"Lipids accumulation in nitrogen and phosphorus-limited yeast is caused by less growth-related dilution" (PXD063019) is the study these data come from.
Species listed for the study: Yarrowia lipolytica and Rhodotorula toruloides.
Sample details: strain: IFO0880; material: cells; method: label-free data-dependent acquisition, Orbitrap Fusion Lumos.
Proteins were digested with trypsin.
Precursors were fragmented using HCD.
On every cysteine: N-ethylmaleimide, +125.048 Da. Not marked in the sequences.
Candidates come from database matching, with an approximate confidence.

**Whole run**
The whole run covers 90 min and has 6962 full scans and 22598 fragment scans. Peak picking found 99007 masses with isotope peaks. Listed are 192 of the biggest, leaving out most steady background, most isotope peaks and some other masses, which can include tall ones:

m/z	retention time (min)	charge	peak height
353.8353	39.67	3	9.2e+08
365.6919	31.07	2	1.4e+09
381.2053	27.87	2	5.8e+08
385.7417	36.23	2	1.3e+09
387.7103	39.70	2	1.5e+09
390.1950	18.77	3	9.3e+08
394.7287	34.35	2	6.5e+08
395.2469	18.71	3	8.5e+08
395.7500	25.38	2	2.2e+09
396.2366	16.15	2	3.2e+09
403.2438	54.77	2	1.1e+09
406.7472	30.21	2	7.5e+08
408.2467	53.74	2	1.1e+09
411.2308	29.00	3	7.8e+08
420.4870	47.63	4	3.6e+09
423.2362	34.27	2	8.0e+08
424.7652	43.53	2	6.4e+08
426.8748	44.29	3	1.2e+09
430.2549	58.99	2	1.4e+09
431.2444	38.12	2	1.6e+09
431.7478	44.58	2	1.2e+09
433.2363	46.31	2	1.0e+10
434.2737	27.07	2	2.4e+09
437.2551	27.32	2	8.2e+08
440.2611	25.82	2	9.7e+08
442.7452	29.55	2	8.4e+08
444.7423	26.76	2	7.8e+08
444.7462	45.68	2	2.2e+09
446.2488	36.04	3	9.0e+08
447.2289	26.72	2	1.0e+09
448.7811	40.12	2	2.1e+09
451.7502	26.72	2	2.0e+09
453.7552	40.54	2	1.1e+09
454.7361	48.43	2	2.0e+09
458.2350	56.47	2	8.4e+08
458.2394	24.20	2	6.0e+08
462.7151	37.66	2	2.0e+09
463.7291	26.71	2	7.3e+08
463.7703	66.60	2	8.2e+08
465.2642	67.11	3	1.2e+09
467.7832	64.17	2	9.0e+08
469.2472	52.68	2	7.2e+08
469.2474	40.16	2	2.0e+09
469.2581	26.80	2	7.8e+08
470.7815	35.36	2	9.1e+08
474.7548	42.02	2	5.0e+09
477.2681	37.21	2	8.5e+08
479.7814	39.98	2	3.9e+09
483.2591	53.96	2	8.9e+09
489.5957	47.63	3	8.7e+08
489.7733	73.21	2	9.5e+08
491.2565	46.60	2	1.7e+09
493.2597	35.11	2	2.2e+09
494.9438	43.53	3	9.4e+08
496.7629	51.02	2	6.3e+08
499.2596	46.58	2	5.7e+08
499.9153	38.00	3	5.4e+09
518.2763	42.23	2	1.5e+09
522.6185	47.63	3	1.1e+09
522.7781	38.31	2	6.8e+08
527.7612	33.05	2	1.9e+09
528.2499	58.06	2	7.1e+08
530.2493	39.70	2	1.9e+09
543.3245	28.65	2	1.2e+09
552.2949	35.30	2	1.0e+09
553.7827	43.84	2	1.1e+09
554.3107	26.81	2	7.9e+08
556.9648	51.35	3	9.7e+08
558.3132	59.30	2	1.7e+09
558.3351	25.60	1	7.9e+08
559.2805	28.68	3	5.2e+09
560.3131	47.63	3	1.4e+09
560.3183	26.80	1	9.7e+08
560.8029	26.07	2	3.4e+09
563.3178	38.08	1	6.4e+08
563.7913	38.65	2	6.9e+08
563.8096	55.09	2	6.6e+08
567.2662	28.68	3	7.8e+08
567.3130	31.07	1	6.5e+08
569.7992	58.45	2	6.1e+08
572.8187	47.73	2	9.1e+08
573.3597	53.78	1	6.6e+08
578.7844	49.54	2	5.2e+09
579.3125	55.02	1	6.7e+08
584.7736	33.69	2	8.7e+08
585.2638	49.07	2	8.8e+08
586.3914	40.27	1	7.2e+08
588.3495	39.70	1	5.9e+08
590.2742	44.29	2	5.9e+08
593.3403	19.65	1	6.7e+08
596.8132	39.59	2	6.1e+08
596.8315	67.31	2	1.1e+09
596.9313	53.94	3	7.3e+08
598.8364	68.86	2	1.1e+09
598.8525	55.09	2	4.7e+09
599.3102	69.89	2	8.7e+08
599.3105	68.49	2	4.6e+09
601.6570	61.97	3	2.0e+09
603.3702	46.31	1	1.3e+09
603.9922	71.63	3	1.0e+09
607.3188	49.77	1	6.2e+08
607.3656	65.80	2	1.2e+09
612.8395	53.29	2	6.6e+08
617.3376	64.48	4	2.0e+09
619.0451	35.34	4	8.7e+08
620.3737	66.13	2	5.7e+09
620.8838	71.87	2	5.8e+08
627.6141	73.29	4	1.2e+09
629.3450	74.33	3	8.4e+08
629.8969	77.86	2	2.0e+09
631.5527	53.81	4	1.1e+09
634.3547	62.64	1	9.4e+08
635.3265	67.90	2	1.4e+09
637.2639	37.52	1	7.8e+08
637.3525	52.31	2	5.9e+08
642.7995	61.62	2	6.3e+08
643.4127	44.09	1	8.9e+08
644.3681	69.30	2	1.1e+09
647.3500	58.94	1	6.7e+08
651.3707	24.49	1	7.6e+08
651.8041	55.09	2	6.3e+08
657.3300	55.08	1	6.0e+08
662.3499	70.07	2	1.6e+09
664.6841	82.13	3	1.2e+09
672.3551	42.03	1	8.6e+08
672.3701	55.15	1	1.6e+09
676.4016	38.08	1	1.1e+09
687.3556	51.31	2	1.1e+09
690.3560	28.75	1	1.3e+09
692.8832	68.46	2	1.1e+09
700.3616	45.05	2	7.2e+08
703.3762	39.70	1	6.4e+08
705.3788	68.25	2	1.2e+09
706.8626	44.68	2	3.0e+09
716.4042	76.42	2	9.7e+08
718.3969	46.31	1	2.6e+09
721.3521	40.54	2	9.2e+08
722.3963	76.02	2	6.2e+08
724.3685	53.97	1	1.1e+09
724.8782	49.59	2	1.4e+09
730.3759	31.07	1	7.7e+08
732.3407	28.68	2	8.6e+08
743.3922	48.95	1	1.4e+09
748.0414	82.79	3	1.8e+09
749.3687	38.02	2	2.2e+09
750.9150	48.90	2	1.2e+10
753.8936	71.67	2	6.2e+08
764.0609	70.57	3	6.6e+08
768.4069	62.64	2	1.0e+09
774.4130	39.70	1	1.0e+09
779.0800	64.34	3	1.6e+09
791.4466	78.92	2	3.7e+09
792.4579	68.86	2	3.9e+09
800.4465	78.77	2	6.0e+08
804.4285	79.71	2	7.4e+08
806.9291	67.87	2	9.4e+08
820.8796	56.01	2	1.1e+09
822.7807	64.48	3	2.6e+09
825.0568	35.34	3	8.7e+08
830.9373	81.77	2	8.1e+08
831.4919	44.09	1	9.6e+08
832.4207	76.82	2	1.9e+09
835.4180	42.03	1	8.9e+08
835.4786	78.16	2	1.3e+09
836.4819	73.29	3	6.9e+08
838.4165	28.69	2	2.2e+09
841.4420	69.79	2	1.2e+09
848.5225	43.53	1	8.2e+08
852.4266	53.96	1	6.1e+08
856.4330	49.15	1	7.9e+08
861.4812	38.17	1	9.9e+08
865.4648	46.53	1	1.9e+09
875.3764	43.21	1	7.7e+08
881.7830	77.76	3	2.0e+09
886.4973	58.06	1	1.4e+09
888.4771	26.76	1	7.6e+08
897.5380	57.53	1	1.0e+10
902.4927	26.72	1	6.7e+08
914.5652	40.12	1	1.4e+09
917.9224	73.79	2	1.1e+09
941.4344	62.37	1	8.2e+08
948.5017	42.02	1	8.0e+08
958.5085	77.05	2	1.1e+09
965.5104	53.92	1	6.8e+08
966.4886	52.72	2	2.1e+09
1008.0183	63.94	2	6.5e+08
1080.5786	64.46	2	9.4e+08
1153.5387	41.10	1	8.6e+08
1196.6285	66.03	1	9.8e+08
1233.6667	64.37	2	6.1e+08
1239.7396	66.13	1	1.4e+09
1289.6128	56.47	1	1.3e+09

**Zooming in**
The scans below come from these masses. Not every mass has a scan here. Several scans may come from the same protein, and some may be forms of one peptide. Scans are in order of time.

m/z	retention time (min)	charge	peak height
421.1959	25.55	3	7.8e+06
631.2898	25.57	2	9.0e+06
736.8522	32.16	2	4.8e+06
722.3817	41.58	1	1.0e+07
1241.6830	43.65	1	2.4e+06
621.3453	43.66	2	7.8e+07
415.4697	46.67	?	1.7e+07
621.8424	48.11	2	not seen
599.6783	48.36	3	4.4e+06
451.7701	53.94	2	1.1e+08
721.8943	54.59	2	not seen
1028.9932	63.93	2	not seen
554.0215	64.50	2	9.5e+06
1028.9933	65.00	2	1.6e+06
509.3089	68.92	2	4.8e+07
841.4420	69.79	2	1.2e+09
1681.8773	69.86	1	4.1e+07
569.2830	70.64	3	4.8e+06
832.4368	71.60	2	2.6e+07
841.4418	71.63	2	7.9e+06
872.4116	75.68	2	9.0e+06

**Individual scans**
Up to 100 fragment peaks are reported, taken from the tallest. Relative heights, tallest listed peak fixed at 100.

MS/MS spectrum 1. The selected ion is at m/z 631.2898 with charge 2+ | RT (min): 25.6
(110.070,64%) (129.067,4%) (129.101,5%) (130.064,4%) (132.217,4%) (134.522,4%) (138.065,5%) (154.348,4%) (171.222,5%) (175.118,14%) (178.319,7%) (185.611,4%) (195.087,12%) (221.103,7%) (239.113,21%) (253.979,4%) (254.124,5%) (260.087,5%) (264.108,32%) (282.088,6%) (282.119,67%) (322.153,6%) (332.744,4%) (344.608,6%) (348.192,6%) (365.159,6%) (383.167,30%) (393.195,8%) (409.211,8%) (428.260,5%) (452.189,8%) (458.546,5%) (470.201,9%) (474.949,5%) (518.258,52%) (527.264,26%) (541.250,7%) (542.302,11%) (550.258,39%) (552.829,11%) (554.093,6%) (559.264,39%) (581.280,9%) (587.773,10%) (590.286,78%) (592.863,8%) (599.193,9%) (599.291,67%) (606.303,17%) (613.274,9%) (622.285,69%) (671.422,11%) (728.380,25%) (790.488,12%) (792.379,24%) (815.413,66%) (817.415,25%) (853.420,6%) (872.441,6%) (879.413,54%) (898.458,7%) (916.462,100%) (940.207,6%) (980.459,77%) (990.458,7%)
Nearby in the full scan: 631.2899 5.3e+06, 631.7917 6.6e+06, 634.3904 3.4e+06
Proposed peptide: SGHTSWNVAM(ox)R
Match probability: 99%
Explained peaks:
110.070 → immonium H
175.118 → y1
195.087 → GH internal
221.103 → HT-H2O internal
239.113 → HT internal
254.124 → a3
264.108 → b3-H2O
282.119 → b3
322.153 → y2
365.159 → b4-H2O
383.167 → b4
393.195 → y3
428.260 → y4-CH4SO
452.189 → b5-H2O
470.201 → b5
527.264 → y9-CH4SO^2
542.302 → y5-CH4SO
550.258 → y9-H2O^2
559.264 → y9^2
587.773 → y10^2
599.291 → p-CH4SO^2
606.303 → y5
622.285 → p-H2O^2
728.380 → y6-CH4SO
792.379 → y6
815.413 → y7-CH4SO
879.413 → y7
916.462 → y8-CH4SO
980.459 → y8

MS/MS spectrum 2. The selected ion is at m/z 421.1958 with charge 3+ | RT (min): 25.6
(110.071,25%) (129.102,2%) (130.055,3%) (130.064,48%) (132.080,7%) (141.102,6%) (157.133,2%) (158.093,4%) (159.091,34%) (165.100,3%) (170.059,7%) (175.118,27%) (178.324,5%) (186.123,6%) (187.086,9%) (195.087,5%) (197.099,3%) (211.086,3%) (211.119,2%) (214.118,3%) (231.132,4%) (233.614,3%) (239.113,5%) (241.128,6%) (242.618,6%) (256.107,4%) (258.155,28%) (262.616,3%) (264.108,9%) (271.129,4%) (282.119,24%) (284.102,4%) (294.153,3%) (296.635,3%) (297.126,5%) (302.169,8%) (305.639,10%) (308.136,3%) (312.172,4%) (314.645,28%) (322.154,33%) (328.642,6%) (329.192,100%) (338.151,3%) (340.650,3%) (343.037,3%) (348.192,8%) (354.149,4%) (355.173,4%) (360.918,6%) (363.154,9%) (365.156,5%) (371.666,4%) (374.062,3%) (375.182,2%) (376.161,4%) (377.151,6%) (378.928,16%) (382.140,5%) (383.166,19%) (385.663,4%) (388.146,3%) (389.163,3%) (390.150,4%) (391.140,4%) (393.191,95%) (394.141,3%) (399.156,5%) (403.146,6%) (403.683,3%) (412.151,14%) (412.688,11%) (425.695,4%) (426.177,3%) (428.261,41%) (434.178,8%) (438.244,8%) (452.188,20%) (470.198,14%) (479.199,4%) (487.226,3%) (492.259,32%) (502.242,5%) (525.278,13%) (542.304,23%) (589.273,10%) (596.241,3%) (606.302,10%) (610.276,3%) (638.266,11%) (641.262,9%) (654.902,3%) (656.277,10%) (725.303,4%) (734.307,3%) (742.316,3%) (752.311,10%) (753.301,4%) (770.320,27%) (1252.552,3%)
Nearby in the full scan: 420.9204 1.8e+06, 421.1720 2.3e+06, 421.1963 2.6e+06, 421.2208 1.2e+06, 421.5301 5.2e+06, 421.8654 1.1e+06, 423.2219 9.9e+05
Same neutral mass as scan 1, at another charge and at about the same time. The peaks in common include scan 1's b3, b4, b5, y1, y2, y3 and y5.
Proposed peptide: SGHTSWNVAM(ox)R
Match probability: 99%
Explained peaks:
110.071 → immonium H
158.093 → y1-NH3
159.091 → immonium W
165.100 → y3-CH4SO^2
175.118 → y1
186.123 → NV-CO internal
195.087 → GH internal
197.099 → y3^2
211.119 → HT-CO internal
214.118 → NV internal
239.113 → HT internal
258.155 → y2-CH4SO
264.108 → b3-H2O
282.119 → b3
322.154 → y2
328.642 → b6^2
329.192 → y3-CH4SO
355.173 → a4
365.156 → b4-H2O
375.182 → y3-H2O
376.161 → y3-NH3
377.151 → b7-NH3^2
383.166 → b4
385.663 → b7^2
393.191 → y3
428.261 → y4-CH4SO
452.188 → b5-H2O
470.198 → b5
487.226 → SWNV internal
492.259 → y4
542.304 → y5-CH4SO
589.273 → y5-NH3
606.302 → y5
638.266 → b6-H2O
656.277 → b6
752.311 → b7-H2O
770.320 → b7

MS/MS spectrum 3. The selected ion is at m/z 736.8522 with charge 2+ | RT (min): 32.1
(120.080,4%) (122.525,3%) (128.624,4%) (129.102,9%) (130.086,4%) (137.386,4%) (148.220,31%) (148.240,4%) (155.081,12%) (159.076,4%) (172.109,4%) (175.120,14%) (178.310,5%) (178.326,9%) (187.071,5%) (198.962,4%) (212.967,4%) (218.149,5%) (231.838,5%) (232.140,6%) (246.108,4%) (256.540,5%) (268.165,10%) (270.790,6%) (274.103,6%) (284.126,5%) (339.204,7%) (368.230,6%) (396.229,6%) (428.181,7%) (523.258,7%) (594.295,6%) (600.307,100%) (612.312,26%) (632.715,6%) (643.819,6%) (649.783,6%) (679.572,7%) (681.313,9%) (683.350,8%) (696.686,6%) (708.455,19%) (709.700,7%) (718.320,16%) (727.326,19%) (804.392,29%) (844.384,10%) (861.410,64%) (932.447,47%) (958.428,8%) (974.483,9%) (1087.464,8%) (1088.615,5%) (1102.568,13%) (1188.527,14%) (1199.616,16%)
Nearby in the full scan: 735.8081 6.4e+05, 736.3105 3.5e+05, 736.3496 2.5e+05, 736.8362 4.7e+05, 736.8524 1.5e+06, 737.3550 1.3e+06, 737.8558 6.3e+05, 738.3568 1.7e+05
Proposed peptide: DASPGLAGPSTGTEGR
Match probability: 99%
Explained peaks:
155.081 → PG internal
159.076 → a2
175.120 → y1
187.071 → b2
232.140 → y2
246.108 → a3
268.165 → PGL internal
274.103 → b3
339.204 → PGLA internal
396.229 → PGLAG internal
428.181 → b5
523.258 → y11^2
594.295 → b7-H2O
600.307 → y13^2
643.819 → y14^2
804.392 → y8
844.384 → y9-NH3
861.410 → y9
932.447 → y10
1102.568 → y12
1199.616 → y13

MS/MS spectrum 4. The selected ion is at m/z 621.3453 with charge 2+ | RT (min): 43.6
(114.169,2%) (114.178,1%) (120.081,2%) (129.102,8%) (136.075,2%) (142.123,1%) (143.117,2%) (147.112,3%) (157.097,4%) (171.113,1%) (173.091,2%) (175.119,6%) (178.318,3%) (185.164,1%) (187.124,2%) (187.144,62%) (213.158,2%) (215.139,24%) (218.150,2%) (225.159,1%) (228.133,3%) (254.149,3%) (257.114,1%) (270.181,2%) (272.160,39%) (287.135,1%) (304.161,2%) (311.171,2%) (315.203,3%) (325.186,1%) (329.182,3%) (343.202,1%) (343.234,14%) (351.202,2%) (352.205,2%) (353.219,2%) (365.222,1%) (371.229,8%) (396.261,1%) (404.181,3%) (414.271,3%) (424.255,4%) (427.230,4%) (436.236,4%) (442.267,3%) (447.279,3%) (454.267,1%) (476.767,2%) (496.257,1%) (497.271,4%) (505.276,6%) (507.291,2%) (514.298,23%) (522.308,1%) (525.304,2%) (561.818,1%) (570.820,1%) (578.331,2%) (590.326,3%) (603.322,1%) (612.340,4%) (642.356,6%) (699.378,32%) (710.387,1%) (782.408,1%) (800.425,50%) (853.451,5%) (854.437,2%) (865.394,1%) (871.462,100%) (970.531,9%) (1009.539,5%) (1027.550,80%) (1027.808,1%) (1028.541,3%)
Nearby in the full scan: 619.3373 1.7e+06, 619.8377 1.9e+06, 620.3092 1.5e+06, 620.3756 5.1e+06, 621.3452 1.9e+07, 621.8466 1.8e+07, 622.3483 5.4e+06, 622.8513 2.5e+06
Proposed peptide: TLGVATGQPLER
Match probability: 99%
Explained peaks:
129.102 → GV-CO internal
143.117 → LG-CO internal
157.097 → GV internal
171.113 → LG internal
173.091 → AT internal
175.119 → y1
187.144 → a2
215.139 → b2
228.133 → GVA internal
254.149 → b3-H2O
270.181 → LGV internal
272.160 → b3
287.135 → y2-NH3
304.161 → y2
329.182 → GVAT internal
343.234 → a4
353.219 → b4-H2O
371.229 → b4
414.271 → a5
424.255 → b5-H2O
427.230 → y8-H2O^2
436.236 → y8^2
442.267 → b5
476.767 → y9-H2O^2
497.271 → y4-NH3
505.276 → y10-H2O^2
514.298 → y4
525.304 → b6-H2O
561.818 → y11-H2O^2
570.820 → y11^2
612.340 → p-H2O^2
642.356 → y5
699.378 → y6
710.387 → b8-H2O
782.408 → y7-H2O
800.425 → y7
853.451 → y8-H2O
854.437 → y8-NH3
871.462 → y8
970.531 → y9
1009.539 → y10-H2O
1027.550 → y10

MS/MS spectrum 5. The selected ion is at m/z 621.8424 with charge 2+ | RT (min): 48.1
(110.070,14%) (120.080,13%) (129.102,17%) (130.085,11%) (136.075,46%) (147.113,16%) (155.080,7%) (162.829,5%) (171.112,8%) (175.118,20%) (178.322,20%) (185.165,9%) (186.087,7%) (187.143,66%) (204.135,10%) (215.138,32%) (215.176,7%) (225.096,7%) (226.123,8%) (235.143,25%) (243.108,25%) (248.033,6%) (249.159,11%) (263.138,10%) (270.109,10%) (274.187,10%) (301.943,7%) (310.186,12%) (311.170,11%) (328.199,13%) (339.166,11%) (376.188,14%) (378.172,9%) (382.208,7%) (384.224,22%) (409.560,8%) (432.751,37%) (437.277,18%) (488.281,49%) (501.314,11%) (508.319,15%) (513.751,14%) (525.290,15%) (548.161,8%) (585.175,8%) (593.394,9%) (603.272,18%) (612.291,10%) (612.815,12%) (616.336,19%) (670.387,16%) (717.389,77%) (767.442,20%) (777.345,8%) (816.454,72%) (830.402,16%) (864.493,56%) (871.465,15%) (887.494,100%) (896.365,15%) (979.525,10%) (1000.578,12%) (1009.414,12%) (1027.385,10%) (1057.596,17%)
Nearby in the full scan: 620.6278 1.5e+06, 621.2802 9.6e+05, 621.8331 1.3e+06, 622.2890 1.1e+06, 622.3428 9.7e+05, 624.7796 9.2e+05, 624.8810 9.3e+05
Proposed peptide: ANGLAVTDVQVR
Match probability: 99%
Explained peaks:
175.118 → y1
186.087 → b2
225.096 → b3-H2O
243.108 → b3
274.187 → y2
339.166 → b4-NH3
501.314 → y4
616.336 → y5
717.389 → y6
816.454 → y7
887.494 → y8
1000.578 → y9
1057.596 → y10

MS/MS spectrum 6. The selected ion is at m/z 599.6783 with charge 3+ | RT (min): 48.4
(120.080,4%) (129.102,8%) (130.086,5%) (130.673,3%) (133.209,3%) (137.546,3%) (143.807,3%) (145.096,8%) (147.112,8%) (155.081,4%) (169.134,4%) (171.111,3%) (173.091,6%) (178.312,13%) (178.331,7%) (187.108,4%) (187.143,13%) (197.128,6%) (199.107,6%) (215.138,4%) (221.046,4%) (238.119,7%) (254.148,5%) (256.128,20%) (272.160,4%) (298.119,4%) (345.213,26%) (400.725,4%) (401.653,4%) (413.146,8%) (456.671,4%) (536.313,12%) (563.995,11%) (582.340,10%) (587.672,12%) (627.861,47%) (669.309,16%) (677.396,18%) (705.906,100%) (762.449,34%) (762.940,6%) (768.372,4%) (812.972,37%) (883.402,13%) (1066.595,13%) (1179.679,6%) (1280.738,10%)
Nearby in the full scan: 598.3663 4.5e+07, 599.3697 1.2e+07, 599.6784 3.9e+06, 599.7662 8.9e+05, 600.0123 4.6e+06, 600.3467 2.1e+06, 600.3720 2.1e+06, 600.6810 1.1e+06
Proposed peptide: ATTLGVGISRPSAIQPTK
Match probability: 90%
Explained peaks:
129.102 → y1-H2O
130.086 → y1-NH3
145.096 → a2
147.112 → y1
155.081 → b2-H2O
171.111 → LG internal
173.091 → b2
187.143 → TL-CO internal
197.128 → TL-H2O internal
199.107 → PT internal
215.138 → TL internal
254.148 → TLG-H2O internal
256.128 → b3-H2O
272.160 → TLG internal
345.213 → y3
627.861 → y12^2
677.396 → y13^2
705.906 → y14^2
762.449 → y15^2
812.972 → y16^2
1066.595 → y10-H2O
1179.679 → y11-H2O

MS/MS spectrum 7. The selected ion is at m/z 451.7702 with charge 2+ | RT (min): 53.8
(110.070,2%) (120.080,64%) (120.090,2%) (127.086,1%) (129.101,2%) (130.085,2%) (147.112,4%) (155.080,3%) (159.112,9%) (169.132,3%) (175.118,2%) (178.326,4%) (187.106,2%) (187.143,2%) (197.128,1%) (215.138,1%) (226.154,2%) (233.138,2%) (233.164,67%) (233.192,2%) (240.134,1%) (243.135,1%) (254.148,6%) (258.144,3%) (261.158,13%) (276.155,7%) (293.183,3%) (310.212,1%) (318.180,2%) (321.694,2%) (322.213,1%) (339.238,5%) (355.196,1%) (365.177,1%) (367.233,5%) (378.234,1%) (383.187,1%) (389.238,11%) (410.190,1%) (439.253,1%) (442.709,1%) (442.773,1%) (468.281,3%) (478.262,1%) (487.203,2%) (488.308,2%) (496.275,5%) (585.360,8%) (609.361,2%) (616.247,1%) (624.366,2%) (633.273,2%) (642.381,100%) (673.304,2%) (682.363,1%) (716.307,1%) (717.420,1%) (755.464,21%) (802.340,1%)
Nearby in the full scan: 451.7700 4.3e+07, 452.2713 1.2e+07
Proposed peptide: FLGPVLEK
Match probability: 99%
Explained peaks:
120.080 → immonium F
127.086 → GP-CO internal
129.101 → y1-H2O
130.085 → y1-NH3
147.112 → y1
155.080 → GP internal
169.132 → PV-CO internal
197.128 → PV internal
215.138 → LE-CO internal
233.164 → a2
243.135 → LE internal
254.148 → GPV internal
258.144 → y2-H2O
261.158 → b2
276.155 → y2
293.183 → y5^2
310.212 → PVL internal
318.180 → b3
321.694 → y6^2
367.233 → LGPV internal
378.234 → y7^2
389.238 → y3
439.253 → PVLE internal
488.308 → y4
585.360 → y5
624.366 → y6-H2O
642.381 → y6
755.464 → y7

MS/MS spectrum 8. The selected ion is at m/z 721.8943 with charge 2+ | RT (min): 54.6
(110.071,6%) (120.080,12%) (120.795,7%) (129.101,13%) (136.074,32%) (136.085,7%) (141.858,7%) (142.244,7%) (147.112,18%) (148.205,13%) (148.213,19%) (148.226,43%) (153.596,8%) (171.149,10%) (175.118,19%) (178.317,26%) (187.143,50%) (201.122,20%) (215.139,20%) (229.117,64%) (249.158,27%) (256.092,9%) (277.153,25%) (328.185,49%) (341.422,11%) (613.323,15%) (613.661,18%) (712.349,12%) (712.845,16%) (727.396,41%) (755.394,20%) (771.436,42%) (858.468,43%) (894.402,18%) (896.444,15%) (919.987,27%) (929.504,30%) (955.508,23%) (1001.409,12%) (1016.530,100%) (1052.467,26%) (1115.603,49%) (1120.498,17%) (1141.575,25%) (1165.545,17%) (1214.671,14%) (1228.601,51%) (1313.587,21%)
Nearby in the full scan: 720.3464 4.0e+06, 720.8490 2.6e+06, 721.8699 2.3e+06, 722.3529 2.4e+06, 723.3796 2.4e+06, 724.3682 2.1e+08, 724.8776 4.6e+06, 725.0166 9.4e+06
Proposed peptide: VEVVSASPDAVTLR
Match probability: 99%
Explained peaks:
175.118 → y1
201.122 → a2
229.117 → b2
328.185 → b3
771.436 → y7
858.468 → y8
929.504 → y9
1016.530 → y10
1115.603 → y11
1214.671 → y12

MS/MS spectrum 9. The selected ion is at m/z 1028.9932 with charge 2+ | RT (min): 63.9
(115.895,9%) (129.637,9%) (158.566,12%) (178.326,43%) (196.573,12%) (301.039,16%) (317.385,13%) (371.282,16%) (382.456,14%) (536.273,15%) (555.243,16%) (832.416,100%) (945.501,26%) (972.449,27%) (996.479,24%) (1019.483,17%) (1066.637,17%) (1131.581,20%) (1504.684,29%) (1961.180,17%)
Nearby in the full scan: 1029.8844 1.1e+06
Proposed peptide: LPENVDEEWLPAGATGSSGK
Match probability: 90%
Explained peaks:
536.273 → y6
555.243 → PENVD internal
832.416 → y10
945.501 → y11
972.449 → y19^2
1131.581 → y12
1504.684 → y15

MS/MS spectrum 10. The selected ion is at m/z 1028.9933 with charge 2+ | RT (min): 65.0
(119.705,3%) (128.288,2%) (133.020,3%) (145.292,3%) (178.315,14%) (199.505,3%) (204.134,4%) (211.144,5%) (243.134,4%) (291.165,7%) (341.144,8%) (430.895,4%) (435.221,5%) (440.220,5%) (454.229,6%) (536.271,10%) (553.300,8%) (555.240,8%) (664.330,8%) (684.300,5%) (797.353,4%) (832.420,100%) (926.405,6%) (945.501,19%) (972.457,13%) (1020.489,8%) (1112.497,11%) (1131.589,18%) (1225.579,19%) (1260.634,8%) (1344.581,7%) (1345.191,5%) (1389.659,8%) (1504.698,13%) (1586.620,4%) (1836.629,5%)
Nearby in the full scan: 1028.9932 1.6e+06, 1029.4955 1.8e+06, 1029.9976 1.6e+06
The same precursor as scan 9. Shared peaks include scan 9's y6, y10, y11, y12, y15 and y19^2.
Proposed peptide: LPENVDEEWLPAGATGSSGK
Match probability: 99%
Explained peaks:
204.134 → y2
211.144 → b2
291.165 → y3
341.144 → PEN internal
435.221 → y5
454.229 → b4
536.271 → y6
553.300 → b5
555.240 → PENVD internal
664.330 → y8
797.353 → b7
832.420 → y10
926.405 → b8
945.501 → y11
972.457 → y19^2
1020.489 → p-NH3^2
1112.497 → b9
1131.589 → y12
1225.579 → b10
1260.634 → y13
1389.659 → y14
1504.698 → y15

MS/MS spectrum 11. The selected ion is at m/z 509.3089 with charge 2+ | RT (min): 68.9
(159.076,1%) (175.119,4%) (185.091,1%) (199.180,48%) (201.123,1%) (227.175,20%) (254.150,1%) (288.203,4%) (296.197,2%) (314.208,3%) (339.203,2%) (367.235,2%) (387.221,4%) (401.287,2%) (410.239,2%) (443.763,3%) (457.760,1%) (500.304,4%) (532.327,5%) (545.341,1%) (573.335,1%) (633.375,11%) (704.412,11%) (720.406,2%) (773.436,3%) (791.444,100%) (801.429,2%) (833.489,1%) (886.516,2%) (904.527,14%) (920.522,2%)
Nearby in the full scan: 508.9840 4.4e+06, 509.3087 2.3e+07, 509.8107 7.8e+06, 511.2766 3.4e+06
Proposed peptide: ILSATMLLR
Match probability: 99%
Explained peaks:
159.076 → SA internal
175.119 → y1
199.180 → a2
201.123 → LS internal
227.175 → b2
288.203 → y2
296.197 → b3-H2O
314.208 → b3
367.235 → b4-H2O
387.221 → y7-H2O^2
401.287 → y3
443.763 → y8-H2O^2
500.304 → p-H2O^2
532.327 → y4
633.375 → y5
704.412 → y6
773.436 → y7-H2O
791.444 → y7
886.516 → y8-H2O
904.527 → y8

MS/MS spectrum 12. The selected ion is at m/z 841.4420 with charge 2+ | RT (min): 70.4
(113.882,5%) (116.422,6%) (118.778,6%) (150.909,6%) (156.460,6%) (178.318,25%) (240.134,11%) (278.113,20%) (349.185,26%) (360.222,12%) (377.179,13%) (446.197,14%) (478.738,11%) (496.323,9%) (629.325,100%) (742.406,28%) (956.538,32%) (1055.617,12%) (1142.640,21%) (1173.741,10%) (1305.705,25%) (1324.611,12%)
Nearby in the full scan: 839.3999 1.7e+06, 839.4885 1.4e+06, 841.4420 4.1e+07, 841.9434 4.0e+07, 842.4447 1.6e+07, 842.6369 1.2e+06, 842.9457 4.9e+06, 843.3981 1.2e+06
Proposed peptide: YGGVYSVTLIPGDGVGK
Match probability: 99%
Explained peaks:
278.113 → b3
349.185 → a4
360.222 → y4
377.179 → b4
629.325 → y7
742.406 → y8
956.538 → y10
1055.617 → y11
1142.640 → y12
1305.705 → y13

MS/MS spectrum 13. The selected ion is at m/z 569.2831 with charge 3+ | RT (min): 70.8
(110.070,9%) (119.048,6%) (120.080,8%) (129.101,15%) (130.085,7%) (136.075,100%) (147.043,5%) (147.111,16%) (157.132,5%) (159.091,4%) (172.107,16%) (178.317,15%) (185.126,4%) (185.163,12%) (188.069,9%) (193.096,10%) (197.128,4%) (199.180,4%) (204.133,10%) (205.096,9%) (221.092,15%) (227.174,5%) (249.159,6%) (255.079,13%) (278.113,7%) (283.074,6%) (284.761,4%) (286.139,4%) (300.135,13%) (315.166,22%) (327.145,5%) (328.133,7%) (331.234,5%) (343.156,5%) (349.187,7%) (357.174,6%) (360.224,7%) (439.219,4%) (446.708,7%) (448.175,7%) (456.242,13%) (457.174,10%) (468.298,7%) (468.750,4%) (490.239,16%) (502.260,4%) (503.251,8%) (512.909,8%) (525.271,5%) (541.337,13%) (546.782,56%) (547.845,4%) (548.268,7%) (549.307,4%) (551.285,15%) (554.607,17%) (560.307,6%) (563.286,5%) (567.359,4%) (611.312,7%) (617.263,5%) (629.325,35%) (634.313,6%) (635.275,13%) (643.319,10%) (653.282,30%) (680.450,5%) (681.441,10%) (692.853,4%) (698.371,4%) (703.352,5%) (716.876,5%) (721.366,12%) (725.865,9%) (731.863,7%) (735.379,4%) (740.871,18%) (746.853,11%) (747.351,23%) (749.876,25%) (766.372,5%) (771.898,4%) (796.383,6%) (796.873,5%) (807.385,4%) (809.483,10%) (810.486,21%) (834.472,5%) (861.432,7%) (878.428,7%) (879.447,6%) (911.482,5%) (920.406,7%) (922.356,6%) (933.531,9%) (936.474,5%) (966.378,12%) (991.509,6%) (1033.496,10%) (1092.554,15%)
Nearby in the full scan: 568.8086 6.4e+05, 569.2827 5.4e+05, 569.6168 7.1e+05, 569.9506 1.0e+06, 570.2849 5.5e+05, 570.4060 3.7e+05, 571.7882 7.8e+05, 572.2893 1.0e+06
Against scan 12, this peptide measures about 23.96 Da heavier. Shared peaks include scan 12's b3 and y4. Moved by the same mass: scan 12's y7 to 653.282, y8 to 766.372.
Proposed peptide: YGGVYSVTLIPGDGVGK with an aluminium ion in place of three protons (+23.958 Da); the site is not settled
Match probability: 90%
Explained peaks:
129.101 → y1-H2O
130.085 → y1-NH3
136.075 → immonium Y
147.111 → y1
193.096 → a2
204.133 → y2
221.092 → b2
278.113 → b3
327.145 → y7^2
360.224 → y4
563.286 → p-H2O^3
635.275 → y7-H2O
653.282 → y7
766.372 → y8
771.898 → y16^2
861.432 → y9-H2O
879.447 → y9

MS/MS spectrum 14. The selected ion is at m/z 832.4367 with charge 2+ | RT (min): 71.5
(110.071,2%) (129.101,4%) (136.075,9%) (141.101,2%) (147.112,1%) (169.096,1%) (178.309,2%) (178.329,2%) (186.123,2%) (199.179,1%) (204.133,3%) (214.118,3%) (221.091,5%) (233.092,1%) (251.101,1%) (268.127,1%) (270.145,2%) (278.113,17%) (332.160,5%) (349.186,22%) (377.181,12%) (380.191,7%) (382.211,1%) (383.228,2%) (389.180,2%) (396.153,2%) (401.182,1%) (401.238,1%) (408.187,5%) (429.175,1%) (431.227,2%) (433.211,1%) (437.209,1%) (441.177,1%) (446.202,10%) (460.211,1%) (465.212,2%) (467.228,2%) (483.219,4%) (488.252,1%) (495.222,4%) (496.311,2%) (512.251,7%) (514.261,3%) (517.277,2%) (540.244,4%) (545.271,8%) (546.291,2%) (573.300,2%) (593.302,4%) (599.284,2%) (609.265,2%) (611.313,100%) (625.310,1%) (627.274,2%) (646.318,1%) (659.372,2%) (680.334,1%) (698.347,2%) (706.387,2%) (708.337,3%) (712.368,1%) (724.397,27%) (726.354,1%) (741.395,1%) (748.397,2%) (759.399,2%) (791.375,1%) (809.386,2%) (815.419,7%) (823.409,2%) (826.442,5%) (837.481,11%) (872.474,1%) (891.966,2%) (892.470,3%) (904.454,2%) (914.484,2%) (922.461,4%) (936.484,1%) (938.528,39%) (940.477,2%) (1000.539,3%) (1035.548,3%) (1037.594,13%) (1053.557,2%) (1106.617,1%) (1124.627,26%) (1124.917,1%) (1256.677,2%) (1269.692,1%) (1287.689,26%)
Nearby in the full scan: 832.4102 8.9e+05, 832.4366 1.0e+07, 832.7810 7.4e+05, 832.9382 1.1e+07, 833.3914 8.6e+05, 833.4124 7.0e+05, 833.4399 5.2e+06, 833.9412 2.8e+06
Compared with scan 12, this peptide measures about 18.01 Da lighter. The peaks in common include scan 12's b3 and b4. Shifted by that mass: scan 12's y7 to 611.313, y8 to 724.397, y10 to 938.528, y11 to 1037.594, y12 to 1124.627.
Proposed peptide: YGGVYSVTLIPGD(-h2o)GVGK
Match probability: 85%
Explained peaks:
129.101 → y1-H2O
136.075 → immonium Y
147.112 → y1
186.123 → y2-H2O
204.133 → y2
214.118 → GGV internal
221.091 → b2
233.092 → YS-H2O internal
251.101 → YS internal
278.113 → b3
349.186 → a4
377.181 → b4
401.238 → SVTL internal
408.187 → PGD(-h2o)GV internal
512.251 → a5
514.261 → y6
540.244 → b5
593.302 → y7-H2O
599.284 → a6
609.265 → b6-H2O
611.313 → y7
627.274 → b6
706.387 → y8-H2O
708.337 → b7-H2O
724.397 → y8
809.386 → b8-H2O
837.481 → y9
922.461 → b9-H2O
938.528 → y10
940.477 → b9
1035.548 → b10-H2O
1037.594 → y11
1053.557 → b10
1106.617 → y12-H2O
1124.627 → y12
1287.689 → y13

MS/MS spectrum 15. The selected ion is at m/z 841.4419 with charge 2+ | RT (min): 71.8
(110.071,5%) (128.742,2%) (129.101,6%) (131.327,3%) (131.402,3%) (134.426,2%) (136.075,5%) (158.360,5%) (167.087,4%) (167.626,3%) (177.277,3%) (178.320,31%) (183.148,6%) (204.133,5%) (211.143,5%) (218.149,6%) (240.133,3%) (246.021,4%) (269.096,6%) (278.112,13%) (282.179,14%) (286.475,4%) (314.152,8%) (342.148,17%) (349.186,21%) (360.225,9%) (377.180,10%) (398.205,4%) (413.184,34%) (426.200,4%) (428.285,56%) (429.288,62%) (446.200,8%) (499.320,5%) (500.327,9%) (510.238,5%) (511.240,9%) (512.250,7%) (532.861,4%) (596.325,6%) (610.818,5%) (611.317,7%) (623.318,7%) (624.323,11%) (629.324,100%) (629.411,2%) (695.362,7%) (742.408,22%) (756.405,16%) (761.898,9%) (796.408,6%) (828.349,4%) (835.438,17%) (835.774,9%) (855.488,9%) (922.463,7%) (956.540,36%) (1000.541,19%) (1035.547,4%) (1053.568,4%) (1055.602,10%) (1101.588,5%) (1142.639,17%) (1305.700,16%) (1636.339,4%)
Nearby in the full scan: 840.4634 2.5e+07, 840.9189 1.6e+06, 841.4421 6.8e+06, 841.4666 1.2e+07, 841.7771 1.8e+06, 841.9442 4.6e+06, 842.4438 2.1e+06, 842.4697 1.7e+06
The same precursor as scan 12. Shared peaks include that scan's b4, y4, y7, y8, y10, y11, y12 and y13.
Proposed peptide: YGGVYSVTLIPGDGVGK
Match probability: 99%
Explained peaks:
129.101 → y1-H2O
136.075 → immonium Y
204.133 → y2
278.112 → b3
349.186 → a4
360.225 → y4
377.180 → b4
426.200 → PGDGV internal
611.317 → y7-H2O
629.324 → y7
742.408 → y8
855.488 → y9
922.463 → b9-H2O
956.540 → y10
1035.547 → b10-H2O
1053.568 → b10
1055.602 → y11
1142.639 → y12
1305.700 → y13

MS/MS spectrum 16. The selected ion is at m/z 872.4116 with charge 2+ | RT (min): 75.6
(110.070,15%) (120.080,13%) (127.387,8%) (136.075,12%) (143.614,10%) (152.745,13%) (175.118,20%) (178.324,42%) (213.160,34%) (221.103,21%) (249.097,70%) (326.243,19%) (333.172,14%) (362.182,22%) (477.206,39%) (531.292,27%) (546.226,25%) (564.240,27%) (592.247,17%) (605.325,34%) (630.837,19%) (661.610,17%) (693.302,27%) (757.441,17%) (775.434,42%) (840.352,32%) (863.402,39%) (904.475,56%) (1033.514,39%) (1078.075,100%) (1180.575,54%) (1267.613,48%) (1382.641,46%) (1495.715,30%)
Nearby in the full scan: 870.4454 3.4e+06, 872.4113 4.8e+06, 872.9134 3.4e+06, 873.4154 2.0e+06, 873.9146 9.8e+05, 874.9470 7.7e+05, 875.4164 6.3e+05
Proposed peptide: (pyro)-QHLDSFEEGLTSLER
Match probability: 99%
Explained peaks:
110.070 → immonium H
120.080 → immonium F
175.118 → y1
221.103 → a2
249.097 → b2
362.182 → b3
477.206 → b4
546.226 → b5-H2O
564.240 → b5
605.325 → y5
693.302 → b6-H2O
775.434 → y7
840.352 → b7
863.402 → p-H2O^2
904.475 → y8
1033.514 → y9
1180.575 → y10
1267.613 → y11
1382.641 → y12
1495.715 → y13

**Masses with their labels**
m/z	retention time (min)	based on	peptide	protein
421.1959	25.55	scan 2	SGHTSWNVAM(ox)R	Isocitrate dehydrogenase [NAD] subunit 1, mitochondrial (A0A511KF91)
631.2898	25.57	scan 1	SGHTSWNVAM(ox)R	Isocitrate dehydrogenase [NAD] subunit 1, mitochondrial (A0A511KF91)
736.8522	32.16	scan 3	DASPGLAGPSTGTEGR	Sorting nexin-4 (A0A0K3C777)
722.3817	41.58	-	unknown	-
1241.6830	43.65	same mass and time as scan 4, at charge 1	TLGVATGQPLER	BY PROTMAP: gi|472581710|gb|EMS19433.1| 2-deoxyglucose-6-phosphatase [Rhodosporidium toruloides NP11] gi|647398326|emb|CDR42130.1| RHTO0S06e10154g1_1 [Rhodosporidium toruloides] (A0A0K3C990)
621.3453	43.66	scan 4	TLGVATGQPLER	BY PROTMAP: gi|472581710|gb|EMS19433.1| 2-deoxyglucose-6-phosphatase [Rhodosporidium toruloides NP11] gi|647398326|emb|CDR42130.1| RHTO0S06e10154g1_1 [Rhodosporidium toruloides] (A0A0K3C990)
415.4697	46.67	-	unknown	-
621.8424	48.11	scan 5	ANGLAVTDVQVR	Sorting nexin-4 (A0A0K3C777)
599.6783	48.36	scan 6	ATTLGVGISRPSAIQPTK	Isocitrate dehydrogenase [NAD] subunit 1, mitochondrial (A0A511KF91)
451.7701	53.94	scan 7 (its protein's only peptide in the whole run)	FLGPVLEK	Thioredoxin (A0A511KIE5) (rests on one peptide)
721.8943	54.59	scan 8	VEVVSASPDAVTLR	BY PROTMAP: gi|472581710|gb|EMS19433.1| 2-deoxyglucose-6-phosphatase [Rhodosporidium toruloides NP11] gi|647398326|emb|CDR42130.1| RHTO0S06e10154g1_1 [Rhodosporidium toruloides] (A0A0K3C990)
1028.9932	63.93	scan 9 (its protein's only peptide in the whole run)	LPENVDEEWLPAGATGSSGK	Uncharacterized protein (A0A2T0AF08) (rests on one peptide)
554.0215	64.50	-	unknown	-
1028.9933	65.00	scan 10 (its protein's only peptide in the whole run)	LPENVDEEWLPAGATGSSGK	Uncharacterized protein (A0A2T0AF08) (rests on one peptide)
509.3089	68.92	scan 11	ILSATMLLR	Isocitrate dehydrogenase [NAD] subunit 1, mitochondrial (A0A511KF91)
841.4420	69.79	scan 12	YGGVYSVTLIPGDGVGK	Isocitrate dehydrogenase [NAD] subunit 1, mitochondrial (A0A511KF91)
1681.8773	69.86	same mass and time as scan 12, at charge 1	YGGVYSVTLIPGDGVGK	Isocitrate dehydrogenase [NAD] subunit 1, mitochondrial (A0A511KF91)
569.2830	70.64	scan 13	YGGVYSVTLIPGDGVGK and an aluminium ion in place of three protons (+23.958 Da), position not fixed by the fragments	Isocitrate dehydrogenase [NAD] subunit 1, mitochondrial (A0A511KF91)
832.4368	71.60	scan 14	YGGVYSVTLIPGD(-h2o)GVGK	Isocitrate dehydrogenase [NAD] subunit 1, mitochondrial (A0A511KF91)
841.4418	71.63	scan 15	YGGVYSVTLIPGDGVGK	Isocitrate dehydrogenase [NAD] subunit 1, mitochondrial (A0A511KF91)
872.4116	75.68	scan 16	(pyro)-QHLDSFEEGLTSLER	Sorting nexin-4 (A0A0K3C777)

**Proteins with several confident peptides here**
- Scans 1, 2, 6, 11, 12, 13, 14 and 15: 4 peptides of Isocitrate dehydrogenase [NAD] subunit 1, mitochondrial (Rt10032_c07g3058, A0A511KF91). These scans cover residues 19-53, 113-123 and 318-326 of its 1662 residues.
- Scans 3, 5 and 16: 3 peptides of Sorting nexin-4 (FGENESH: predicted gene_2.584, A0A0K3C777). These scans cover residues 51-66, 82-93 and 255-269 of its 489 residues.
- Scans 4 and 8: 2 peptides of BY PROTMAP: gi|472581710|gb|EMS19433.1| 2-deoxyglucose-6-phosphatase [Rhodosporidium toruloides NP11] gi|647398326|emb|CDR42130.1| RHTO0S06e10154g1_1 [Rhodosporidium toruloides] (FGENESH: predicted gene_3.586, A0A0K3C990). These scans cover residues 206-217 and 233-246 of its 262 residues.